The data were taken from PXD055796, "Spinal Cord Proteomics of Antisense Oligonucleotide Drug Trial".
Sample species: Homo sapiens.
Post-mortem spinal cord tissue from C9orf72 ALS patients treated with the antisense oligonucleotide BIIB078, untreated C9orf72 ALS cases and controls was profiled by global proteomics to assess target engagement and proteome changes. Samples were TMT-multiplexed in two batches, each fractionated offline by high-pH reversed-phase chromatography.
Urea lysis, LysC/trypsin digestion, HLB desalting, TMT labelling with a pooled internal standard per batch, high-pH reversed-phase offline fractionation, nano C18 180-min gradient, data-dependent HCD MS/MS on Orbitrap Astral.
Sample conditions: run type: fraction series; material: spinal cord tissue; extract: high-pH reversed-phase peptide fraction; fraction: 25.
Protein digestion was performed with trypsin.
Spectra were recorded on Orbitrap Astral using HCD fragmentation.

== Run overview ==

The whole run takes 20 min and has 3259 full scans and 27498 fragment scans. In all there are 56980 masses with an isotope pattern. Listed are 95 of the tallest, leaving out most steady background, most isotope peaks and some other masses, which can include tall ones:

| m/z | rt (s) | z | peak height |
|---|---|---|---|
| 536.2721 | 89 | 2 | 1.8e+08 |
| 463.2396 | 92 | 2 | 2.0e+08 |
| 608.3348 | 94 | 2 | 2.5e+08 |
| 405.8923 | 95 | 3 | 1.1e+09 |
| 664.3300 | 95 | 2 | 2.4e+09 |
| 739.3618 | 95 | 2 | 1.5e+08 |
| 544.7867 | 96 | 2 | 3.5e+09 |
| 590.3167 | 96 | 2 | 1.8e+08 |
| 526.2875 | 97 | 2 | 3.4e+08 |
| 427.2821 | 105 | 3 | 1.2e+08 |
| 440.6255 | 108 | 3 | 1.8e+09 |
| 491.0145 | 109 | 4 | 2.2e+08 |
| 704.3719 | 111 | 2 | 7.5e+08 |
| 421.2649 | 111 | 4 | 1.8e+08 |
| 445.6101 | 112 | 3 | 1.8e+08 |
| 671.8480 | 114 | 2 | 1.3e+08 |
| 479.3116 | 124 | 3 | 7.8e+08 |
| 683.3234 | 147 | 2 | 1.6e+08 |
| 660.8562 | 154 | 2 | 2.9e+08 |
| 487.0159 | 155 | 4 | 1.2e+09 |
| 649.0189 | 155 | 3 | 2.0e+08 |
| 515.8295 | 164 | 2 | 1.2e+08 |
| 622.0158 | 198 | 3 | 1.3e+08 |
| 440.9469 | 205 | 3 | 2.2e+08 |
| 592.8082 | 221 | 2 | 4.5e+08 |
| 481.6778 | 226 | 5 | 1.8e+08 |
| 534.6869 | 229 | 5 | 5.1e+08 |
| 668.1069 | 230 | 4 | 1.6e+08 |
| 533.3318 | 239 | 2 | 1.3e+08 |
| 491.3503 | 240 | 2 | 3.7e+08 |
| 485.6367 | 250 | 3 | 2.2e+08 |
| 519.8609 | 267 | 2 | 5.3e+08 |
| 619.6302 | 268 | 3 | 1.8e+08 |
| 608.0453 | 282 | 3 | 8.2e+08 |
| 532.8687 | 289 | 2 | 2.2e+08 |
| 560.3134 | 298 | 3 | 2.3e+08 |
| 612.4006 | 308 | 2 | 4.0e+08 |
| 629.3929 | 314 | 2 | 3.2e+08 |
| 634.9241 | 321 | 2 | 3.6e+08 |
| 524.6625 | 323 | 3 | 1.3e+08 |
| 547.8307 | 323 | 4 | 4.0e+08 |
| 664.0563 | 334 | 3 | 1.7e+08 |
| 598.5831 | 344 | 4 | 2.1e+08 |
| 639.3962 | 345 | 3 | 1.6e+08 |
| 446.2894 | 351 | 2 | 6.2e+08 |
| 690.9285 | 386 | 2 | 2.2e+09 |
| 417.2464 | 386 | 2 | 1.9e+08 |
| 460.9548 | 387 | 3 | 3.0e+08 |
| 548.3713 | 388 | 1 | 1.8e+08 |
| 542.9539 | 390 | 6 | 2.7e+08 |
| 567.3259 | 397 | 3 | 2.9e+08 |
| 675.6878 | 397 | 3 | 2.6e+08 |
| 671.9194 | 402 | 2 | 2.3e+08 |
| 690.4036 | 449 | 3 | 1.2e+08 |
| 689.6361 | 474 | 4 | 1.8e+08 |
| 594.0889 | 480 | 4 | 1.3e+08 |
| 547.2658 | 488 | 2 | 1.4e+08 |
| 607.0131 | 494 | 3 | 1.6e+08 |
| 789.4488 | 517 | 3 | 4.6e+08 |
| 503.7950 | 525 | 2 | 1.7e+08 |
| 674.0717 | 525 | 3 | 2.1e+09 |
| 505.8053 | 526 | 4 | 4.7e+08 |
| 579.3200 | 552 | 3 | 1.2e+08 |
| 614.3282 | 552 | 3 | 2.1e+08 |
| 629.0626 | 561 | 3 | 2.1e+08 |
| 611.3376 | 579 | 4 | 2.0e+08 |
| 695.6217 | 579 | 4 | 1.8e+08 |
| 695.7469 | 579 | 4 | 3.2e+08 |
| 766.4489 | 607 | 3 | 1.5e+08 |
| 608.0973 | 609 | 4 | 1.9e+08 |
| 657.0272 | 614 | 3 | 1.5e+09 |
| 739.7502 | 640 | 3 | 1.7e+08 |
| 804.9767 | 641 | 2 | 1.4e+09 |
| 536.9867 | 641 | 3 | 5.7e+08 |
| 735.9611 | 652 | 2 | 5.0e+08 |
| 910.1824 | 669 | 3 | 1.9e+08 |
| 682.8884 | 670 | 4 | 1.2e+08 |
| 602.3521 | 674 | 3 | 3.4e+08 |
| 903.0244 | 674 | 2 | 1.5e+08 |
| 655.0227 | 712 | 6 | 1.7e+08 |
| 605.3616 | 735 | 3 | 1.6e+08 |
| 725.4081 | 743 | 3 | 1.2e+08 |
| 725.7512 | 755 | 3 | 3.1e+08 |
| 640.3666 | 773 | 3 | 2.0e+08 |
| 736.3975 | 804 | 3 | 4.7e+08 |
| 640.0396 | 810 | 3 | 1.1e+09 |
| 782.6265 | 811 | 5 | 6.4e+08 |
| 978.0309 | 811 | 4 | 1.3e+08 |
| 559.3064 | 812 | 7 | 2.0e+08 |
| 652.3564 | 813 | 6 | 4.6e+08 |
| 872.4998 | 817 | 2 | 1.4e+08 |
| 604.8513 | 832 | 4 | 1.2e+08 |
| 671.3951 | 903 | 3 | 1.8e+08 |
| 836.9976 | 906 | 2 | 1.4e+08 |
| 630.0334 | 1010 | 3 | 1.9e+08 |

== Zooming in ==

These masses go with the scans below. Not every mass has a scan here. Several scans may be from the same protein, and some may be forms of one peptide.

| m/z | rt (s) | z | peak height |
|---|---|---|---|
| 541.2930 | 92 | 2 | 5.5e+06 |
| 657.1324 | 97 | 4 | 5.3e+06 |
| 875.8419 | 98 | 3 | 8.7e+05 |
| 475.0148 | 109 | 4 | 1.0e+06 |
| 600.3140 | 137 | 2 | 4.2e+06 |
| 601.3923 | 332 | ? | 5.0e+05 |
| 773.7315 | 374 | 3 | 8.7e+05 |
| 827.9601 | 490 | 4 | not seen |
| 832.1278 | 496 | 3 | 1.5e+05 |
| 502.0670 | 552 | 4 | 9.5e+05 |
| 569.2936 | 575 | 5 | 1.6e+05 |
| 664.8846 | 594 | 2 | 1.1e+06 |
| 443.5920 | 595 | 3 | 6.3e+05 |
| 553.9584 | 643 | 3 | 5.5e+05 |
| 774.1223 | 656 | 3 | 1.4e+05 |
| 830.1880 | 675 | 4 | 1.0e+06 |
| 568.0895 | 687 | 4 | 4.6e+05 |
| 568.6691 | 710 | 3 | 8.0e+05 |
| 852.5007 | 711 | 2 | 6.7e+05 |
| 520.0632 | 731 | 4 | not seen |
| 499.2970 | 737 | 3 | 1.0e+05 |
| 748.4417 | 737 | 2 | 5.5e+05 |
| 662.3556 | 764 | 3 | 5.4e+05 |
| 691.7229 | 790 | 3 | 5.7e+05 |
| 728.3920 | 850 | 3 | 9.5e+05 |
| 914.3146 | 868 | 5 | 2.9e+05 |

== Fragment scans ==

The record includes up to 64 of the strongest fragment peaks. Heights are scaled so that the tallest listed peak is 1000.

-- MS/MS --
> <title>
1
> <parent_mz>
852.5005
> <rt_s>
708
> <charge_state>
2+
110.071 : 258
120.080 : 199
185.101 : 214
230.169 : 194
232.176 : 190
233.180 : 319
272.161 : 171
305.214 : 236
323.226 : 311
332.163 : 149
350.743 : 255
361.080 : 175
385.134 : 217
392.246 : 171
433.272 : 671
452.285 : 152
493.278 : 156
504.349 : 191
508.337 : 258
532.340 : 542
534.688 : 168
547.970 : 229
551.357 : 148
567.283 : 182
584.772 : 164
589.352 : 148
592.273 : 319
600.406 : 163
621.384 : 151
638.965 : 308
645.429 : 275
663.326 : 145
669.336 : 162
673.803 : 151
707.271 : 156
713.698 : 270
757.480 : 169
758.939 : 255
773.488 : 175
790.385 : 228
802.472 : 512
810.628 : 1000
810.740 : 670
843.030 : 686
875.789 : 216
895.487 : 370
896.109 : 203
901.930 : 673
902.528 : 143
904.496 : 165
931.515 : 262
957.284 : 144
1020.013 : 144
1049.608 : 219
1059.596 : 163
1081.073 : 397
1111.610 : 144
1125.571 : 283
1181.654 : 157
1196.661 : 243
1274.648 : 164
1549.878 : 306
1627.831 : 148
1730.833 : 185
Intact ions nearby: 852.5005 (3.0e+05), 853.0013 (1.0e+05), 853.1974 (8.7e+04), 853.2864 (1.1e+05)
Suggested sequence: (tmtpro)-QVIQEFFGK(tmtpro)
Probability: 99%
Other possibilities: none
Protein: Heat shock 70 kDa protein 13 (HSPA13, P48723)
Labelled peaks: 120.080 [imm F], 305.214 [tag ion], 433.272 [b1], 504.349 [a2], 508.337 [y2], 532.340 [b2], 645.429 [b3], 773.488 [b4], 802.472 [y4], 902.528 [b5], 931.515 [y5], 1049.608 [b6], 1059.596 [y6], 1196.661 [b7]

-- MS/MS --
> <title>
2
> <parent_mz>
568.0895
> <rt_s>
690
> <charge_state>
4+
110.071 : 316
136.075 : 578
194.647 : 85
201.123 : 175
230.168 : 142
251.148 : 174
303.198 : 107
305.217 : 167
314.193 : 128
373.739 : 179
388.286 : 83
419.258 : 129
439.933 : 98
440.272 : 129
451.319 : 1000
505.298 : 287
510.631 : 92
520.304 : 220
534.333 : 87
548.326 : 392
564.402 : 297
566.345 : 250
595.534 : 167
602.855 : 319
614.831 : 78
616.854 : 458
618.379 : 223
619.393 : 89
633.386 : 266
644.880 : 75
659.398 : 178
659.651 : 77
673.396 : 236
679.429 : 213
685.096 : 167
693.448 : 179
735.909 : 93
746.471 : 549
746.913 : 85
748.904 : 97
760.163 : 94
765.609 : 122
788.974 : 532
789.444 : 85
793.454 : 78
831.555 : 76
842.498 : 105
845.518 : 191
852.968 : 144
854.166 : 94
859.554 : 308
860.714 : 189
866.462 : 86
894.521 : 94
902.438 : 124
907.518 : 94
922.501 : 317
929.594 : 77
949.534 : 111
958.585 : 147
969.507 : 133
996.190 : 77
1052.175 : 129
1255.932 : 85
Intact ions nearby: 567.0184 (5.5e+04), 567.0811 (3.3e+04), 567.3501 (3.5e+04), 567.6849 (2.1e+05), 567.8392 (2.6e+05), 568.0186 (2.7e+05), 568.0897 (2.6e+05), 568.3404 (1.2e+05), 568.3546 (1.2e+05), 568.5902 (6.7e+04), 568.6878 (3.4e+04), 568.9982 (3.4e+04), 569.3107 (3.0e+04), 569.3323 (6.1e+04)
Suggested sequence: not identified

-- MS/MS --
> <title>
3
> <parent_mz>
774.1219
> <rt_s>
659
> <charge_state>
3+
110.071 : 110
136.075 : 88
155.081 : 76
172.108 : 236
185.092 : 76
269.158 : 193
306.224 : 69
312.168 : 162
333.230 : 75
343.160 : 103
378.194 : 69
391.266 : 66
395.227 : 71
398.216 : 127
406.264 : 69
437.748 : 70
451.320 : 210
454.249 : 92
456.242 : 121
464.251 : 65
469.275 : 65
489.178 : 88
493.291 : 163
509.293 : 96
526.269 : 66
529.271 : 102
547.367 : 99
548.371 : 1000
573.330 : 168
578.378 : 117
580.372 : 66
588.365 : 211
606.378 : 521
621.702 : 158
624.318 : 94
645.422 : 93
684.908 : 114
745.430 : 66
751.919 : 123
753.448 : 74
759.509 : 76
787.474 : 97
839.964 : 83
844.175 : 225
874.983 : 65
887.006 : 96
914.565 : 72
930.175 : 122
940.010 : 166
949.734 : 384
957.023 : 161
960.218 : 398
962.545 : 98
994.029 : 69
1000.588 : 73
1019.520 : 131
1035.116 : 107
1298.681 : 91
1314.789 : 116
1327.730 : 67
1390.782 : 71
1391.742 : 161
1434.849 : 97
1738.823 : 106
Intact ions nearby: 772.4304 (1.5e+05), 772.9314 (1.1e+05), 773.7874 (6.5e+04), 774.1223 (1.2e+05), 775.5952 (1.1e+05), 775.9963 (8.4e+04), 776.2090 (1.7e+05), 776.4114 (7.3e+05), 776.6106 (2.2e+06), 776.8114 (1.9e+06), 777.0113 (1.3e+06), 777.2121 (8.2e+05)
Suggested sequence: (tmtpro)-TSLPPISPGRYSPIPK(tmtpro) with an M+2 precursor
Probability: 50%
Other possibilities: anything else (prob. 50%)
Protein: Disks large homolog 2 (DLG2, Q15700), if the peptide is right
Labelled peaks: 136.075 [imm Y], 395.227 [internal SLPP], 398.216 [internal SPGR], 406.264 [b1], 451.320 [y1], 493.291 [b2], 548.371 [y2], 578.378 [a3], 588.365 [b3-H2O], 606.378 [b3], 1000.588 [b7]

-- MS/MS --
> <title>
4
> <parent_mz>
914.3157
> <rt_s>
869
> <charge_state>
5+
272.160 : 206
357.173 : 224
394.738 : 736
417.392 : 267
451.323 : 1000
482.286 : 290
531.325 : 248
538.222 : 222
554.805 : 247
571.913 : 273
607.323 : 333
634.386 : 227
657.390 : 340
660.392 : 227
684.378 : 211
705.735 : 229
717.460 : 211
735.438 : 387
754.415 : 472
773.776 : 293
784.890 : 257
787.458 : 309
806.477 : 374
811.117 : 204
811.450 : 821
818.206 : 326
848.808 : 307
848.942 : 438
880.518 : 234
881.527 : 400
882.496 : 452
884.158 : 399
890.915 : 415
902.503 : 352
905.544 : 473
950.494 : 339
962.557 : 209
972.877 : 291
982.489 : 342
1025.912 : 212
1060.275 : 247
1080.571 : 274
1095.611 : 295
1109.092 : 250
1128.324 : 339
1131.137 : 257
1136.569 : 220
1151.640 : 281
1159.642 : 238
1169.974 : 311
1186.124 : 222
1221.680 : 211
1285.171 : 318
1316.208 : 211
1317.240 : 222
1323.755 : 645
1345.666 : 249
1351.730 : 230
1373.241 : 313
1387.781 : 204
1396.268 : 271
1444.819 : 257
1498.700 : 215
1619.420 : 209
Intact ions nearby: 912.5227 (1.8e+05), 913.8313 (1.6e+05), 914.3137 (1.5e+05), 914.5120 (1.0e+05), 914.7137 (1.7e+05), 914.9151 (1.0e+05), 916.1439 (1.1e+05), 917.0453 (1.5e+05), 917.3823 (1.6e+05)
Suggested sequence: (tmtpro)-MVVTAVGVNSQTGIIFTLLGAGGEEEEK(tmtpro)K(tmtpro)DEK(tmtpro) with an M+1 precursor
Probability: 90%
Other possibilities: none
Protein: Plasma membrane calcium-transporting ATPase 1 (ATP2B1, P20020)
Labelled peaks: 272.160 [internal VTA], 451.323 [y1], 634.386 [b3], 735.438 [b4], 754.415 [y12+++], 806.477 [b5], 811.117 [y14+++], 811.450 [y14+++ 13C], 848.808 [y15+++], 882.496 [y16+++], 905.544 [b6], 962.557 [b7], 1025.912 [y20+++], 1095.611 [y11++], 1131.137 [y12++], 1159.642 [y13++], 1387.781 [y17-H2O++], 1444.819 [y18-NH3++]

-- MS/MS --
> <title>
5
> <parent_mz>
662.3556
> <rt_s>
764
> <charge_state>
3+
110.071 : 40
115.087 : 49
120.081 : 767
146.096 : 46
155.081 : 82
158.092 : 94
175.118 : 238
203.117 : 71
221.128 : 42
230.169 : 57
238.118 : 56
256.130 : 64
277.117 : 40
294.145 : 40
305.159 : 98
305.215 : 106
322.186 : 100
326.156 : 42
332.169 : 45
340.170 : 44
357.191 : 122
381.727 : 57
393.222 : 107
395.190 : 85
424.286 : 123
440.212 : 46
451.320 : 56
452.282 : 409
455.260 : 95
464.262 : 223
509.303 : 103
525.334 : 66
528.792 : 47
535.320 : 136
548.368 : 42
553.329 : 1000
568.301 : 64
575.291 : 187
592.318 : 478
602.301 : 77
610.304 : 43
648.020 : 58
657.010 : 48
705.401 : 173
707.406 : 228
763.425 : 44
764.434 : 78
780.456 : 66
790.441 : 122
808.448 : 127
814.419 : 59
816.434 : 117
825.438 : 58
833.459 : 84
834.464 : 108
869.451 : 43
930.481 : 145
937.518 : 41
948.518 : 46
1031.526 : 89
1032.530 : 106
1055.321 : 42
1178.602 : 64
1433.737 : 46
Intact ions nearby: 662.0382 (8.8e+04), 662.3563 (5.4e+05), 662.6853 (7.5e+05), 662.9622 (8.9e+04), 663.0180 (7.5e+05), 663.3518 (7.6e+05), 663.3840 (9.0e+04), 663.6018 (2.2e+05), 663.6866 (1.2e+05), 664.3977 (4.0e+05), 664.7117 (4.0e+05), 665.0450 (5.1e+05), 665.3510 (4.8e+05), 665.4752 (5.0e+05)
Suggested sequence: unknown

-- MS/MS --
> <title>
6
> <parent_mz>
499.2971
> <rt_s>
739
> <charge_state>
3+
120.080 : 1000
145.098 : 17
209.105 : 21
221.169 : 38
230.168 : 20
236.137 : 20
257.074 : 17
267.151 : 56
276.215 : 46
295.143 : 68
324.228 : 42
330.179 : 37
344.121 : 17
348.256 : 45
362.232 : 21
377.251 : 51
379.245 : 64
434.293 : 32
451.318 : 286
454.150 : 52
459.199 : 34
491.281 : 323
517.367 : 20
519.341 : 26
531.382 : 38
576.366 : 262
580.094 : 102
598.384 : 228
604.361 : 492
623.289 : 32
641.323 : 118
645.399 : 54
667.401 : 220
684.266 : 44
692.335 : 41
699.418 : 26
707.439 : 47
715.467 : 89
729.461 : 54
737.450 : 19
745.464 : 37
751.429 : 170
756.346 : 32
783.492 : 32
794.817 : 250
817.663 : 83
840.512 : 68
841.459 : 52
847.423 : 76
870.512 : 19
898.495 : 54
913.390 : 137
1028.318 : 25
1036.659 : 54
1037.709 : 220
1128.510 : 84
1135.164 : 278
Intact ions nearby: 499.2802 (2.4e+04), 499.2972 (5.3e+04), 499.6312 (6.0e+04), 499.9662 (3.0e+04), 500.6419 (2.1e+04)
Suggested sequence: (tmtpro)-GEIFFFK(tmtpro)
Probability: 50%
Other possibilities: (tmtpro)-GELFFFK(tmtpro) (prob. 50%)
The sequence fits with Ile and with Leu.
Protein: 72 kDa type IV collagenase (MMP2, P08253) (or a close relative)
Labelled peaks for the leading candidate: 120.080 [imm F], 295.143 [internal FF], 362.232 [b1], 434.293 [y1-NH3], 451.318 [y1], 491.281 [b2], 576.366 [a3], 598.384 [y2], 604.361 [b3], 745.464 [y3], 751.429 [b4], 898.495 [b5]

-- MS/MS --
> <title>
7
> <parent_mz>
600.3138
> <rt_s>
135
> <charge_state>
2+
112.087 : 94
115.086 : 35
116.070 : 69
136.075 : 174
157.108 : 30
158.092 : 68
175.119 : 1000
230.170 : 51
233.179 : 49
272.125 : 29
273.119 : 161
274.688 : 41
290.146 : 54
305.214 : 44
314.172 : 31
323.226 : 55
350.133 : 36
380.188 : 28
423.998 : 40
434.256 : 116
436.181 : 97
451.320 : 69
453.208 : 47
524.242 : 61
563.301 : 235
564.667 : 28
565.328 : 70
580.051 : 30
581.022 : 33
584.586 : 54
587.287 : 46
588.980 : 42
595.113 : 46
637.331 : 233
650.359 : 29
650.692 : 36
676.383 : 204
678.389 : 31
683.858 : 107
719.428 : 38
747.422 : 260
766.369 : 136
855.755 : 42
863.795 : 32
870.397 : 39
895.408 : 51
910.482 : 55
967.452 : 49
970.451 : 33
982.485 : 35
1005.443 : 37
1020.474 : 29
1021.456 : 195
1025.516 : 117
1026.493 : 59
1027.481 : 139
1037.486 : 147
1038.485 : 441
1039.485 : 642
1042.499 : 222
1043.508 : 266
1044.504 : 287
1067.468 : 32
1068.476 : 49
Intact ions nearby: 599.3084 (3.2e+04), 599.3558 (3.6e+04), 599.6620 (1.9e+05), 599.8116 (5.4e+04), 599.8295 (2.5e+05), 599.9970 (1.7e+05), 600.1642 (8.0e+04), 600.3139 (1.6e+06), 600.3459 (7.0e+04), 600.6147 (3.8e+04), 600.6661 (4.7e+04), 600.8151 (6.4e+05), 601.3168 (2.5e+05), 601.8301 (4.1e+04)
Suggested sequence: (tmtpro)-EELAYDR
Probability: 99%
Other possibilities: none
Protein: Membrane protein MLC1 (MLC1, Q15049)
Labelled peaks: 112.087 [imm R-NH3], 136.075 [imm Y], 157.108 [y1-H2O], 158.092 [y1-NH3], 175.119 [y1], 273.119 [y2-NH3], 290.146 [y2], 305.214 [tag ion], 314.172 [internal ELA], 350.133 [internal AYD], 434.256 [b1], 436.181 [y3-NH3], 453.208 [y3], 524.242 [y4], 563.301 [b2], 637.331 [y5], 676.383 [b3], 719.428 [a4], 747.422 [b4], 766.369 [y6], 910.482 [b5], 1025.516 [b6]

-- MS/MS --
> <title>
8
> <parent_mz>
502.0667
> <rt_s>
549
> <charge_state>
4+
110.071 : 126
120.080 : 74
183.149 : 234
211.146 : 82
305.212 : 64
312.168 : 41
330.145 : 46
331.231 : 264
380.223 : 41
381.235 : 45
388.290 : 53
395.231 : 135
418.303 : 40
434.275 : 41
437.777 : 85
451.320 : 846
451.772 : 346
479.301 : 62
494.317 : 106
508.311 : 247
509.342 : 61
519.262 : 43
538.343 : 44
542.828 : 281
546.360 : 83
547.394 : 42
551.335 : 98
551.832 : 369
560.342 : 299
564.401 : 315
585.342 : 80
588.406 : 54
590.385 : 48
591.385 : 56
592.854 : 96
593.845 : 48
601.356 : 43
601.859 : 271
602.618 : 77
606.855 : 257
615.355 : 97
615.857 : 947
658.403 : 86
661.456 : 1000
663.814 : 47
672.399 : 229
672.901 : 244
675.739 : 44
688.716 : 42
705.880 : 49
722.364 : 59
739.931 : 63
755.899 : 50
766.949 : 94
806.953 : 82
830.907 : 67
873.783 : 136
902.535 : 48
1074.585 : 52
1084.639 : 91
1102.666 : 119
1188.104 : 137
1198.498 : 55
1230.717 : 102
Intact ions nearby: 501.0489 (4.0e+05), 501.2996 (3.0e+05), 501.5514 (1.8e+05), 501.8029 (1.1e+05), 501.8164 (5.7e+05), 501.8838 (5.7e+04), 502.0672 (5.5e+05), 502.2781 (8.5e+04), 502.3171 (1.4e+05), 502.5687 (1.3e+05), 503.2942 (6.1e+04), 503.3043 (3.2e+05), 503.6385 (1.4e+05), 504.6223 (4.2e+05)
Suggested sequence: (tmtpro)-RAQEILSQLPIK(tmtpro) with an M+1 precursor
Probability: 99%
Other possibilities: none
Protein: Glutaredoxin-1 (GLRX, P35754)
Labelled peaks: 183.149 [internal LP-CO], 211.146 [internal LP], 305.212 [tag ion], 331.231 [y3++], 395.231 [b4++], 451.320 [y1], 451.772 [b5++], 508.311 [b6++], 542.828 [b7-H2O++], 551.832 [b7++], 564.401 [y2], 606.855 [b8-H2O++], 615.857 [b8++], 661.456 [y3], 672.399 [b9++], 672.901 [b9++ 13C], 902.535 [b5], 1084.639 [b7-H2O], 1102.666 [b7], 1230.717 [b8]

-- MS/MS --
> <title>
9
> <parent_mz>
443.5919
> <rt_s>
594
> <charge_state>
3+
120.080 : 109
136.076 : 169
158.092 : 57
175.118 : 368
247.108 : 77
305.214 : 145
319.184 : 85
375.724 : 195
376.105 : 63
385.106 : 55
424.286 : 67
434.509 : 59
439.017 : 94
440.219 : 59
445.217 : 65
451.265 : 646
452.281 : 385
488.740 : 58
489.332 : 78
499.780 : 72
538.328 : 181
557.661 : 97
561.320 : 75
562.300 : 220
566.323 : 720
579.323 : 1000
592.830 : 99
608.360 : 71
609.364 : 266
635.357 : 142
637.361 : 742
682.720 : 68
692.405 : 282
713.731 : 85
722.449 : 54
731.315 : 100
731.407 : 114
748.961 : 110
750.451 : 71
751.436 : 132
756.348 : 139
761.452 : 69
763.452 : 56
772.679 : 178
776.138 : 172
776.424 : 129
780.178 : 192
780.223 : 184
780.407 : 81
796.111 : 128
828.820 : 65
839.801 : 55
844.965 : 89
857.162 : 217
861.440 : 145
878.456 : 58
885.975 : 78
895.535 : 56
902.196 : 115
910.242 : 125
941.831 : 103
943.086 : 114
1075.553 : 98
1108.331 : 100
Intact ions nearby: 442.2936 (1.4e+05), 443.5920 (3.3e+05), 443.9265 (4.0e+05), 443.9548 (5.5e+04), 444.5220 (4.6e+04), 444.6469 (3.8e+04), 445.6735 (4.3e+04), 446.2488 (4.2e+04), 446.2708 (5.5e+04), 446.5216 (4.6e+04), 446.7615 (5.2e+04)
Suggested sequence: (tmtpro)-FNALQYLR
Probability: 99%
Other possibilities: none
Protein: Lumican (LUM, P51884)
Labelled peaks: 120.080 [imm F], 136.076 [imm Y], 158.092 [y1-NH3], 175.118 [y1], 305.214 [tag ion], 424.286 [a1], 451.265 [y3], 452.281 [b1], 538.328 [a2], 562.300 [y4-NH3], 566.323 [b2], 579.323 [y4], 609.364 [a3], 637.361 [b3], 692.405 [y5], 722.449 [a4], 750.451 [b4]

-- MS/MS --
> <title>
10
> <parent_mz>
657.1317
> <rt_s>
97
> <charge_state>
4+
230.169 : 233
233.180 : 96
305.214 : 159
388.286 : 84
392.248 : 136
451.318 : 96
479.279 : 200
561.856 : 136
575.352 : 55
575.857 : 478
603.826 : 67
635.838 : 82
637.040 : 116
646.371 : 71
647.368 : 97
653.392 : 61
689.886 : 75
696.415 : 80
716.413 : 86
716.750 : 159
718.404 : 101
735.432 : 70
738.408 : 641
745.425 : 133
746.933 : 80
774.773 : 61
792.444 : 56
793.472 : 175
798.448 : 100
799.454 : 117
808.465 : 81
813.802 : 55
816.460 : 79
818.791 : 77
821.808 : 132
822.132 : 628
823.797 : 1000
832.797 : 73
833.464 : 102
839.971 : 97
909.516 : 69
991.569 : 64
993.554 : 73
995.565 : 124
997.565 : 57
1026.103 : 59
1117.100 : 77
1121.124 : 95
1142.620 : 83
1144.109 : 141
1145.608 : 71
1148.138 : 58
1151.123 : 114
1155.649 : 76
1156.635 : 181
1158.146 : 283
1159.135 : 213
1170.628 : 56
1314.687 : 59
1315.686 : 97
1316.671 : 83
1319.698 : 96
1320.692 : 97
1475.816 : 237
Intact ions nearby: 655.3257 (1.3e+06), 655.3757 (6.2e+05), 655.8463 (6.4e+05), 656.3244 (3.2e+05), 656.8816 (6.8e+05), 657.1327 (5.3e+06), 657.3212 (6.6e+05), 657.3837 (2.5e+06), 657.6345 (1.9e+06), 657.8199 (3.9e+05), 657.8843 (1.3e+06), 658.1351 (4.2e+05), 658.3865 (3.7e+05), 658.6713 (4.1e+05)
Suggested sequence: (tmtpro)-SSPAAK(tmtpro)PGSTPSRPSSAK(tmtpro)
Probability: 99%
Other possibilities: none
Protein: Microtubule-associated protein RP/EB family member 2 (MAPRE2, Q15555)
Labelled peaks: 305.214 [tag ion], 392.248 [b1], 451.318 [y1], 479.279 [b2], 575.857 [b6++], 647.368 [b4], 689.886 [y11++], 696.415 [y4], 716.413 [y16+++], 716.750 [y16+++ 13C], 718.404 [b5], 738.408 [y12++], 745.425 [y17+++], 746.933 [b10++], 793.472 [y5], 1475.816 [y12]

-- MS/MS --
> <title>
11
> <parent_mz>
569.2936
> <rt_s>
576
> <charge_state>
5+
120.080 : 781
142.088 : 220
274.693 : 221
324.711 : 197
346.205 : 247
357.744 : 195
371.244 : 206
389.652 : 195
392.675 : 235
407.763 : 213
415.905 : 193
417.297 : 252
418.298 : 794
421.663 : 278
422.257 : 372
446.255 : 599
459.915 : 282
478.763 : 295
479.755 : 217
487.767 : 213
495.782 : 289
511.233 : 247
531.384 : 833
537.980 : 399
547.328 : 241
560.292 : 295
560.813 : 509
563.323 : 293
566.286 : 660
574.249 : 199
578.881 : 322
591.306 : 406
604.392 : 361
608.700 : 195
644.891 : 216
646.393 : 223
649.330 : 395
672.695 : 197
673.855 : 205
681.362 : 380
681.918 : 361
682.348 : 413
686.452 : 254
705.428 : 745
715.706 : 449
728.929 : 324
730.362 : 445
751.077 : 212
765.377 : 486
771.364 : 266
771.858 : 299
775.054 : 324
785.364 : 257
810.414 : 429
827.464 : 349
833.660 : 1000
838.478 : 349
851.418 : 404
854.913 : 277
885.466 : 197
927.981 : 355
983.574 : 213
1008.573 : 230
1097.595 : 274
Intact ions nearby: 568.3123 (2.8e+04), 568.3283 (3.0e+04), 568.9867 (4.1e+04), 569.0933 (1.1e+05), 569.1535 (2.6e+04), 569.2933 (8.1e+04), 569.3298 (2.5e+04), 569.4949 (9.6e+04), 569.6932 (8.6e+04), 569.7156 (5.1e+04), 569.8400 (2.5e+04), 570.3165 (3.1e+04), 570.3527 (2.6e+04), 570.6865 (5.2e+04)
Suggested sequence: unidentified

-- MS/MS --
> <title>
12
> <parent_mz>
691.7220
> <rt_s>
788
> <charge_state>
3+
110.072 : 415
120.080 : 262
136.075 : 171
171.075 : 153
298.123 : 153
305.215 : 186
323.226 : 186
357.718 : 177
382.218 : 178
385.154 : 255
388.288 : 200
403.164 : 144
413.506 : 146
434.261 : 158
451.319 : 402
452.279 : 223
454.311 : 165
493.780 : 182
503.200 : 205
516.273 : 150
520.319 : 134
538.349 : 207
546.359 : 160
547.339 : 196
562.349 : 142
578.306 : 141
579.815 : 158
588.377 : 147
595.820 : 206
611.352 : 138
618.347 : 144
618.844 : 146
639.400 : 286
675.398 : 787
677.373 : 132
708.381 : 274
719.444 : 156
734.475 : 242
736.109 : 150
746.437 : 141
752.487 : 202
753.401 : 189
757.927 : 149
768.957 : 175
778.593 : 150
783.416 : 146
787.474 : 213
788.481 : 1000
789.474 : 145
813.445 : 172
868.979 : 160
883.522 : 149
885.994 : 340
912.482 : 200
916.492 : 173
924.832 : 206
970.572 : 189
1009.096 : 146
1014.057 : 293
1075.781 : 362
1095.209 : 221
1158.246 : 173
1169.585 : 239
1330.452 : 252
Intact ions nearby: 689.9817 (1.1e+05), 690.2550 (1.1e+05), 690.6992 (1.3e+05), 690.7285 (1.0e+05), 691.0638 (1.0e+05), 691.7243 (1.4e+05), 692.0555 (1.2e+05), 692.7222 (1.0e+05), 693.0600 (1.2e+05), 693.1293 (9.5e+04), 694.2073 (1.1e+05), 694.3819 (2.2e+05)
Suggested sequence: (tmtpro)-ELQLPSMSMLTSK(tmtpro)
Probability: 99%
Other possibilities: none
Protein: E3 ubiquitin-protein ligase HUWE1 (HUWE1, Q7Z6Z7)
Labelled peaks: 305.215 [tag ion], 403.164 [internal PSMS], 434.261 [b1], 451.319 [y1], 538.349 [y2], 547.339 [b2], 639.400 [y3], 675.398 [b3], 734.475 [y4-H2O], 752.487 [y4], 788.481 [b4], 883.522 [y5]

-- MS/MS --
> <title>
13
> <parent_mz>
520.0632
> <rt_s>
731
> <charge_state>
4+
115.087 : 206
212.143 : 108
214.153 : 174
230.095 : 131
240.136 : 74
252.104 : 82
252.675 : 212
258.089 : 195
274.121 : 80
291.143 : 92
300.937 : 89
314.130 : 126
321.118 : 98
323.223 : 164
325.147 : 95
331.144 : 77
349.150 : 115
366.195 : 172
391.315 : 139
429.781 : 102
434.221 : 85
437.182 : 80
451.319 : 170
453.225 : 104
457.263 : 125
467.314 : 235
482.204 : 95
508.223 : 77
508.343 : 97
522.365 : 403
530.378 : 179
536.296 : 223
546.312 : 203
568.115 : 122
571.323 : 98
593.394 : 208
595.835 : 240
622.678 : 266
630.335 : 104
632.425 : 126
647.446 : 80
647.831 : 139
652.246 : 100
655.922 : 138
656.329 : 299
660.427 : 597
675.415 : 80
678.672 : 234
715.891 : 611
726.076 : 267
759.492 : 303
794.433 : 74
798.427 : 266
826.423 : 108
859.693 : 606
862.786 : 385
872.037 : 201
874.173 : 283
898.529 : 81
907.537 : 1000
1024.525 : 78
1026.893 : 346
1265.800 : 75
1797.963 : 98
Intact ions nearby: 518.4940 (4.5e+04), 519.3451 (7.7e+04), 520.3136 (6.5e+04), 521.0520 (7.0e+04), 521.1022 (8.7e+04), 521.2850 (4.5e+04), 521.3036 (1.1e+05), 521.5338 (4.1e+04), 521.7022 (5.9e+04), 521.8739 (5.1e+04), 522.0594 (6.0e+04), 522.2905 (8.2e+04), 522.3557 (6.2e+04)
Suggested sequence: (tmtpro)-LLEVVQPC(cam)LQAAK(tmtpro)
Probability: 99%
Other possibilities: none
Protein: E3 ubiquitin-protein ligase HUWE1 (HUWE1, Q7Z6Z7)
Labelled peaks: 451.319 [y1], 546.312 [y7++], 593.394 [y3], 632.425 [a3], 660.427 [b3], 759.492 [b4]

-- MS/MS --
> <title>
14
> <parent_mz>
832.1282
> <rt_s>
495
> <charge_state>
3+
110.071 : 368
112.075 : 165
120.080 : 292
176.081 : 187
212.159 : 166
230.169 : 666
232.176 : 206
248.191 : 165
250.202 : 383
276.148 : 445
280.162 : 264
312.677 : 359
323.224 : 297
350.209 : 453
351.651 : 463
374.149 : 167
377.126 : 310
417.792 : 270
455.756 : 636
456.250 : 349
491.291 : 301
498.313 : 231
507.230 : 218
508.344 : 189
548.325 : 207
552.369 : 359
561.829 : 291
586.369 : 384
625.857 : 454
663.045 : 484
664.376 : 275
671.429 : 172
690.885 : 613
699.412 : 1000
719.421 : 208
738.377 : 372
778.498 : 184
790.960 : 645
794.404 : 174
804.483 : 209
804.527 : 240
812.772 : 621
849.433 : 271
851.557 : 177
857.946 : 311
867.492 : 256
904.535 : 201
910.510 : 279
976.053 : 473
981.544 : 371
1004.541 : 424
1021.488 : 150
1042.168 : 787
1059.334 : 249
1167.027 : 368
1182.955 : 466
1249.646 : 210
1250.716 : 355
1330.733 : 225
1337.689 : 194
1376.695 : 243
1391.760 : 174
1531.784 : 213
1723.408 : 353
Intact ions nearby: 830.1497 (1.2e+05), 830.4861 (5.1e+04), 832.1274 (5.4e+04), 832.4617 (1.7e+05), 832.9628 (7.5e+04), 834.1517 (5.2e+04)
Suggested sequence: (tmtpro)-LSGHPNIVQFC(cam)SAASIGK(tmtpro)
Probability: 90%
Other possibilities: none
Protein: Cyclin-G-associated kinase (GAK, O14976)
Labelled peaks: 110.071 [imm H], 120.080 [imm F], 350.209 [b4++], 455.756 [b6++], 508.344 [y2], 561.829 [b8++], 625.857 [b9++], 690.885 [b10-NH3++], 699.412 [b4], 849.433 [b13-H2O++], 910.510 [b6], 1250.716 [b9]

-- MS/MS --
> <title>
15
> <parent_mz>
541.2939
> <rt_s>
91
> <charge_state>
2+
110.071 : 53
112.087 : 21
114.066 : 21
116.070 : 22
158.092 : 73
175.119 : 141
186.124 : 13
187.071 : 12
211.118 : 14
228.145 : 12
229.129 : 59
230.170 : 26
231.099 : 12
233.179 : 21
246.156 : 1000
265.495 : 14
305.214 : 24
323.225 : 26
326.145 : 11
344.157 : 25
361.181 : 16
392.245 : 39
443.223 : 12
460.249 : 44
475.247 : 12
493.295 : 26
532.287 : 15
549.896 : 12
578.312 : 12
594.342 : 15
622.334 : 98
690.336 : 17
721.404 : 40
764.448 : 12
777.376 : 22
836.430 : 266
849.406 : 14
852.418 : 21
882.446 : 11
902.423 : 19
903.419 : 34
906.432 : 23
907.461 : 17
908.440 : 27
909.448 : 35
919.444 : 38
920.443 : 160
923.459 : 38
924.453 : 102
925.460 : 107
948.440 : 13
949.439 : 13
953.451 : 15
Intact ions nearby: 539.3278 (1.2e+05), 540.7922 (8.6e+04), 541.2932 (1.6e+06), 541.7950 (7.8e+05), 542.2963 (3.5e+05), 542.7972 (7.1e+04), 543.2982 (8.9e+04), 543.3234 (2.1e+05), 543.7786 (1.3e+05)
Suggested sequence: (tmtpro)-STDLDAR
Probability: 95%
Other possibilities: none
Protein: Neurogenic locus notch homolog protein 3 (NOTCH3, Q9UM47)
Labelled peaks: 112.087 [imm R-NH3], 158.092 [y1-NH3], 175.119 [y1], 187.071 [internal DA], 228.145 [y2-H2O], 229.129 [y2-NH3], 246.156 [y2], 305.214 [tag ion], 344.157 [y3-NH3], 361.181 [y3], 392.245 [b1], 493.295 [b2], 532.287 [precursor-H2O++], 690.336 [y6], 721.404 [b4], 836.430 [b5], 907.461 [b6]

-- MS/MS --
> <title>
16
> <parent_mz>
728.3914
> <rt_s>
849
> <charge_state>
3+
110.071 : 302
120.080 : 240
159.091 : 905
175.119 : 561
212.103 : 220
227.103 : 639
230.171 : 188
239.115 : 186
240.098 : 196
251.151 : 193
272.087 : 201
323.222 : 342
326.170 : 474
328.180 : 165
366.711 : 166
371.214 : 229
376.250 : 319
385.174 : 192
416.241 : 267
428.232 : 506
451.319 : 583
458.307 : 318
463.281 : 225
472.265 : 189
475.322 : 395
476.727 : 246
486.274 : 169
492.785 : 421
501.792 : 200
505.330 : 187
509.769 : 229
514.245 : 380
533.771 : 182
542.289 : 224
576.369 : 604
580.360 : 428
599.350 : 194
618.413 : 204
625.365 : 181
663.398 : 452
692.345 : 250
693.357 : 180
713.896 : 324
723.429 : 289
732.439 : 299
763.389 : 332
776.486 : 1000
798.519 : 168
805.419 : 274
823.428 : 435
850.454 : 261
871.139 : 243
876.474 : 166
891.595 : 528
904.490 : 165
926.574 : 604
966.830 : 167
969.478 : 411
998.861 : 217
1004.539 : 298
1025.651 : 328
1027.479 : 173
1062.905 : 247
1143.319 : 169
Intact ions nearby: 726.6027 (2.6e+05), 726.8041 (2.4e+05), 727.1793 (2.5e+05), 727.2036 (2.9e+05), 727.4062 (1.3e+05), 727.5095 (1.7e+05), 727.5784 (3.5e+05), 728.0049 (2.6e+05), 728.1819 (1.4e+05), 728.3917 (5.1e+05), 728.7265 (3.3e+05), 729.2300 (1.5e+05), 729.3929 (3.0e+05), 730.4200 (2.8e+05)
Suggested sequence: (tmtpro)-GTLC(cam)SM(ox)GMVQQLVALVR
Probability: 95%
Other possibilities: none
Protein: Hsp70-binding protein 1 (HSPBP1, Q9NZL4)
Labelled peaks: 175.119 [y1], 458.307 [y4], 463.281 [b2], 576.369 [b3], 798.519 [y7], 805.419 [b5-H2O], 823.428 [b5], 926.574 [y8], 1025.651 [y9], 1027.479 [b7]

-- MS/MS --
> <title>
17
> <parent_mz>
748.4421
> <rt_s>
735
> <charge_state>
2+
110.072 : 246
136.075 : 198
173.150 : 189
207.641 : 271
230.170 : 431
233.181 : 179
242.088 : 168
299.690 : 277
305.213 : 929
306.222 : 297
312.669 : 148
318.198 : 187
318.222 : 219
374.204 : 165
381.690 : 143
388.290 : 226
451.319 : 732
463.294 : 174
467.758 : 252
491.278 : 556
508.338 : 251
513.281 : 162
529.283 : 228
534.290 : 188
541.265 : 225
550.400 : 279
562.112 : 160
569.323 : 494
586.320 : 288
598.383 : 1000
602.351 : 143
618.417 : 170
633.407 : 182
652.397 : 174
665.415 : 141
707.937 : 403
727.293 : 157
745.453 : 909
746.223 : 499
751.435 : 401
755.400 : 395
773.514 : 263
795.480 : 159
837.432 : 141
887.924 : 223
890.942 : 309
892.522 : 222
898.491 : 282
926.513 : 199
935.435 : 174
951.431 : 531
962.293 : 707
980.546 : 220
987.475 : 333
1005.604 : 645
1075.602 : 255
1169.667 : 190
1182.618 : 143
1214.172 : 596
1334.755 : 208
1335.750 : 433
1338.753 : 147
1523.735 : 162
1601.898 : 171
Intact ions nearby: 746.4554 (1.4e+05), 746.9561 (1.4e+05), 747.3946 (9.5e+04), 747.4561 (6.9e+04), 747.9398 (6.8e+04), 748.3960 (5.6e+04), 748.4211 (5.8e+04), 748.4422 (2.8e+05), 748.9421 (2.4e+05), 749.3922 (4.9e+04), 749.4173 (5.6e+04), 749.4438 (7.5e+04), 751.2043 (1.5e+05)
Suggested sequence: (tmtpro)-GEIFFFK(tmtpro)
Probability: 50%
Other possibilities: (tmtpro)-GELFFFK(tmtpro) (prob. 50%)
The sequence fits with Ile and with Leu.
Protein: 72 kDa type IV collagenase (MMP2, P08253) (or a close relative)
Labelled peaks for the leading candidate: 305.213 [tag ion], 451.319 [y1], 491.278 [b2], 598.383 [y2], 745.453 [y3], 751.435 [b4], 892.522 [y4], 898.491 [b5], 1005.604 [y5]

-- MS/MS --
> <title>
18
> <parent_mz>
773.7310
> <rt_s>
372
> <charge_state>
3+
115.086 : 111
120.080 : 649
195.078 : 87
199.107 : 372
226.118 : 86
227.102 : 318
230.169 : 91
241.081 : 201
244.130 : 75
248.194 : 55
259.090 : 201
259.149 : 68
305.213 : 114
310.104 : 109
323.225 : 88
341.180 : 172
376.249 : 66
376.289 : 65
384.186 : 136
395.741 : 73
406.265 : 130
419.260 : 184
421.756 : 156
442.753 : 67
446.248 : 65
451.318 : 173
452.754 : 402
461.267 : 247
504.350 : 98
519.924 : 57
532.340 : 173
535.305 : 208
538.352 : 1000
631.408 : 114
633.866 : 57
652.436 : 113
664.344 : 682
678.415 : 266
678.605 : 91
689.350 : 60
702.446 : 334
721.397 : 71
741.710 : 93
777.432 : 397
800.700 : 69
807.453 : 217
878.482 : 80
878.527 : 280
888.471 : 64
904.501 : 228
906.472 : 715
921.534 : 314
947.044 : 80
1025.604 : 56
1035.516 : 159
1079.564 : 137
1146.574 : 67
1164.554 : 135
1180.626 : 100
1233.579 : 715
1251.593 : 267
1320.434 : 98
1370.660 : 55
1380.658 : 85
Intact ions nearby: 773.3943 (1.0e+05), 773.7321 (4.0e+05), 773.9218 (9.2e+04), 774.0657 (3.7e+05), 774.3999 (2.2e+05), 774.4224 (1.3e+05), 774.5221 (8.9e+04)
Suggested sequence: (tmtpro)-TEELEEESFPER(cit)SK(tmtpro)
Probability: 90%
Other possibilities: none
Protein: Thyroid hormone receptor-associated protein 3 (THRAP3, Q9Y2W1)
Labelled peaks: 120.080 [imm F], 199.107 [internal PE-CO], 227.102 [internal PE], 241.081 [internal EE-H2O], 259.090 [internal EE], 305.213 [tag ion], 384.186 [internal PER(cit)], 406.265 [b1], 451.318 [y1], 452.754 [y5-NH3++], 461.267 [y5++], 535.305 [b2], 538.352 [y2], 664.344 [b3], 678.415 [y3-NH3], 777.432 [b4], 807.453 [y4-NH3], 878.482 [a5], 888.471 [b5-H2O], 904.501 [y5-NH3], 906.472 [b5], 921.534 [y5], 1035.516 [b6], 1164.554 [b7], 1233.579 [b8-H2O], 1251.593 [b8], 1380.658 [b9-H2O]

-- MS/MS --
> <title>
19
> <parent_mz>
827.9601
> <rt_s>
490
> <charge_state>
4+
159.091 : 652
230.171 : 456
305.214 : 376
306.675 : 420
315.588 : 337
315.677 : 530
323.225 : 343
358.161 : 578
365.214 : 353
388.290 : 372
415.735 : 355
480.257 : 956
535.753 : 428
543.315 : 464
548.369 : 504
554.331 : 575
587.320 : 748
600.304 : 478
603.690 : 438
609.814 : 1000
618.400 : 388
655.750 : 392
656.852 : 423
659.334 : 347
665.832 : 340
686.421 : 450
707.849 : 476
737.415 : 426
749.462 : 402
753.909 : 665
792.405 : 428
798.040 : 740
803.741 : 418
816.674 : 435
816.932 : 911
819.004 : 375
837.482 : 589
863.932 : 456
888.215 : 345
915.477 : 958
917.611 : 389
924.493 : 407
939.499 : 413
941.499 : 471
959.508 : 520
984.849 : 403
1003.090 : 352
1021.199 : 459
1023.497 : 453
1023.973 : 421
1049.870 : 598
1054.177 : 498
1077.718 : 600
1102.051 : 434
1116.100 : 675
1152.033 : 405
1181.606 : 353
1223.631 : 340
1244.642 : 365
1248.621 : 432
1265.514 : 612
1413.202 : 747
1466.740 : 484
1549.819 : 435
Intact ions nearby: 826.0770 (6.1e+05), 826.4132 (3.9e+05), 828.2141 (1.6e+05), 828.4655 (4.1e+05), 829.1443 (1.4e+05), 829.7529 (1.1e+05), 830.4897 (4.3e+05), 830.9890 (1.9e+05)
Suggested sequence: (tmtpro)-THSVETPYGSVTFTVYGTPK(tmtpro)PK(tmtpro)
Probability: 90%
Other possibilities: none
Protein: Protein NDRG2 (NDRG2, Q9UN36)
Labelled peaks: 305.214 [tag ion], 306.675 [b3-H2O++], 315.677 [b3++], 365.214 [b4++], 480.257 [b6++], 543.315 [b2], 548.369 [y2], 618.400 [y6++], 749.462 [y8++], 941.499 [b6-H2O], 959.508 [b6], 1077.718 [y4]

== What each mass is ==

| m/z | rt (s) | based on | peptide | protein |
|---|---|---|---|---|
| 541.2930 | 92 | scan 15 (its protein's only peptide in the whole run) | (tmtpro)-STDLDAR | NOTCH3 (rests on one peptide) |
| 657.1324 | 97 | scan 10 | (tmtpro)-SSPAAK(tmtpro)PGSTPSRPSSAK(tmtpro) | MAPRE2 |
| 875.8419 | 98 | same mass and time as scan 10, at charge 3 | (tmtpro)-SSPAAK(tmtpro)PGSTPSRPSSAK(tmtpro) | MAPRE2 |
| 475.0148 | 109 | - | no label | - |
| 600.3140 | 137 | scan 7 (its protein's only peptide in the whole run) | (tmtpro)-EELAYDR | MLC1 (rests on one peptide) |
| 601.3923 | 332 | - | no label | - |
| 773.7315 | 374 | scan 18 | (tmtpro)-TEELEEESFPER(cit)SK(tmtpro) | THRAP3 |
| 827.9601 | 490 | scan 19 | (tmtpro)-THSVETPYGSVTFTVYGTPK(tmtpro)PK(tmtpro) | NDRG2 |
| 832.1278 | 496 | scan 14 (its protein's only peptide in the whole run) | (tmtpro)-LSGHPNIVQFC(cam)SAASIGK(tmtpro) | GAK (rests on one peptide) |
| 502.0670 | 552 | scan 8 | (tmtpro)-RAQEILSQLPIK(tmtpro) with an M+1 precursor | GLRX |
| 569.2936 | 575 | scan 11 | no label | - |
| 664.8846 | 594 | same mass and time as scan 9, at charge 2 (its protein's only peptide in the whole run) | (tmtpro)-FNALQYLR | LUM (rests on one peptide) |
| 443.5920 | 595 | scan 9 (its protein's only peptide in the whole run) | (tmtpro)-FNALQYLR | LUM (rests on one peptide) |
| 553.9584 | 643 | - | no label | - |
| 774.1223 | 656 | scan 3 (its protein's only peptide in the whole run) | (tmtpro)-TSLPPISPGRYSPIPK(tmtpro) with an M+2 precursor (uncertain) | DLG2, if the peptide is right (rests on one peptide) |
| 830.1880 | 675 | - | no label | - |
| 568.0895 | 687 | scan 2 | no label | - |
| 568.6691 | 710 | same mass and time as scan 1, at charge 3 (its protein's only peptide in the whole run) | (tmtpro)-QVIQEFFGK(tmtpro) | HSPA13 (rests on one peptide) |
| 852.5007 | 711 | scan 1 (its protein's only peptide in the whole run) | (tmtpro)-QVIQEFFGK(tmtpro) | HSPA13 (rests on one peptide) |
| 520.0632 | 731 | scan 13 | (tmtpro)-LLEVVQPC(cam)LQAAK(tmtpro) | HUWE1 |
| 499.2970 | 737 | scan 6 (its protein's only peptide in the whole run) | (tmtpro)-GEIFFFK(tmtpro) (I or L uncertain) | MMP2 (or a close relative) (rests on one peptide) |
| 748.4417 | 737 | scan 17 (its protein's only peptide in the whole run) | (tmtpro)-GEIFFFK(tmtpro) (I or L uncertain) | MMP2 (or a close relative) (rests on one peptide) |
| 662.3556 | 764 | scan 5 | no label | - |
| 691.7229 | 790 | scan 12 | (tmtpro)-ELQLPSMSMLTSK(tmtpro) | HUWE1 |
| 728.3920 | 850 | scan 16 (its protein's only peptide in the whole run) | (tmtpro)-GTLC(cam)SM(ox)GMVQQLVALVR | HSPBP1 (rests on one peptide) |
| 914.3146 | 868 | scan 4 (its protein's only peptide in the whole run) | (tmtpro)-MVVTAVGVNSQTGIIFTLLGAGGEEEEK(tmtpro)K(tmtpro)DEK(tmtpro) with an M+1 precursor | ATP2B1 (rests on one peptide) |

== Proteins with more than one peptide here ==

- Scans 12 and 13: 2 peptides of E3 ubiquitin-protein ligase HUWE1 (HUWE1, Q7Z6Z7). These scans cover residues 1560-1572 and 3704-3716 of its 4374 residues.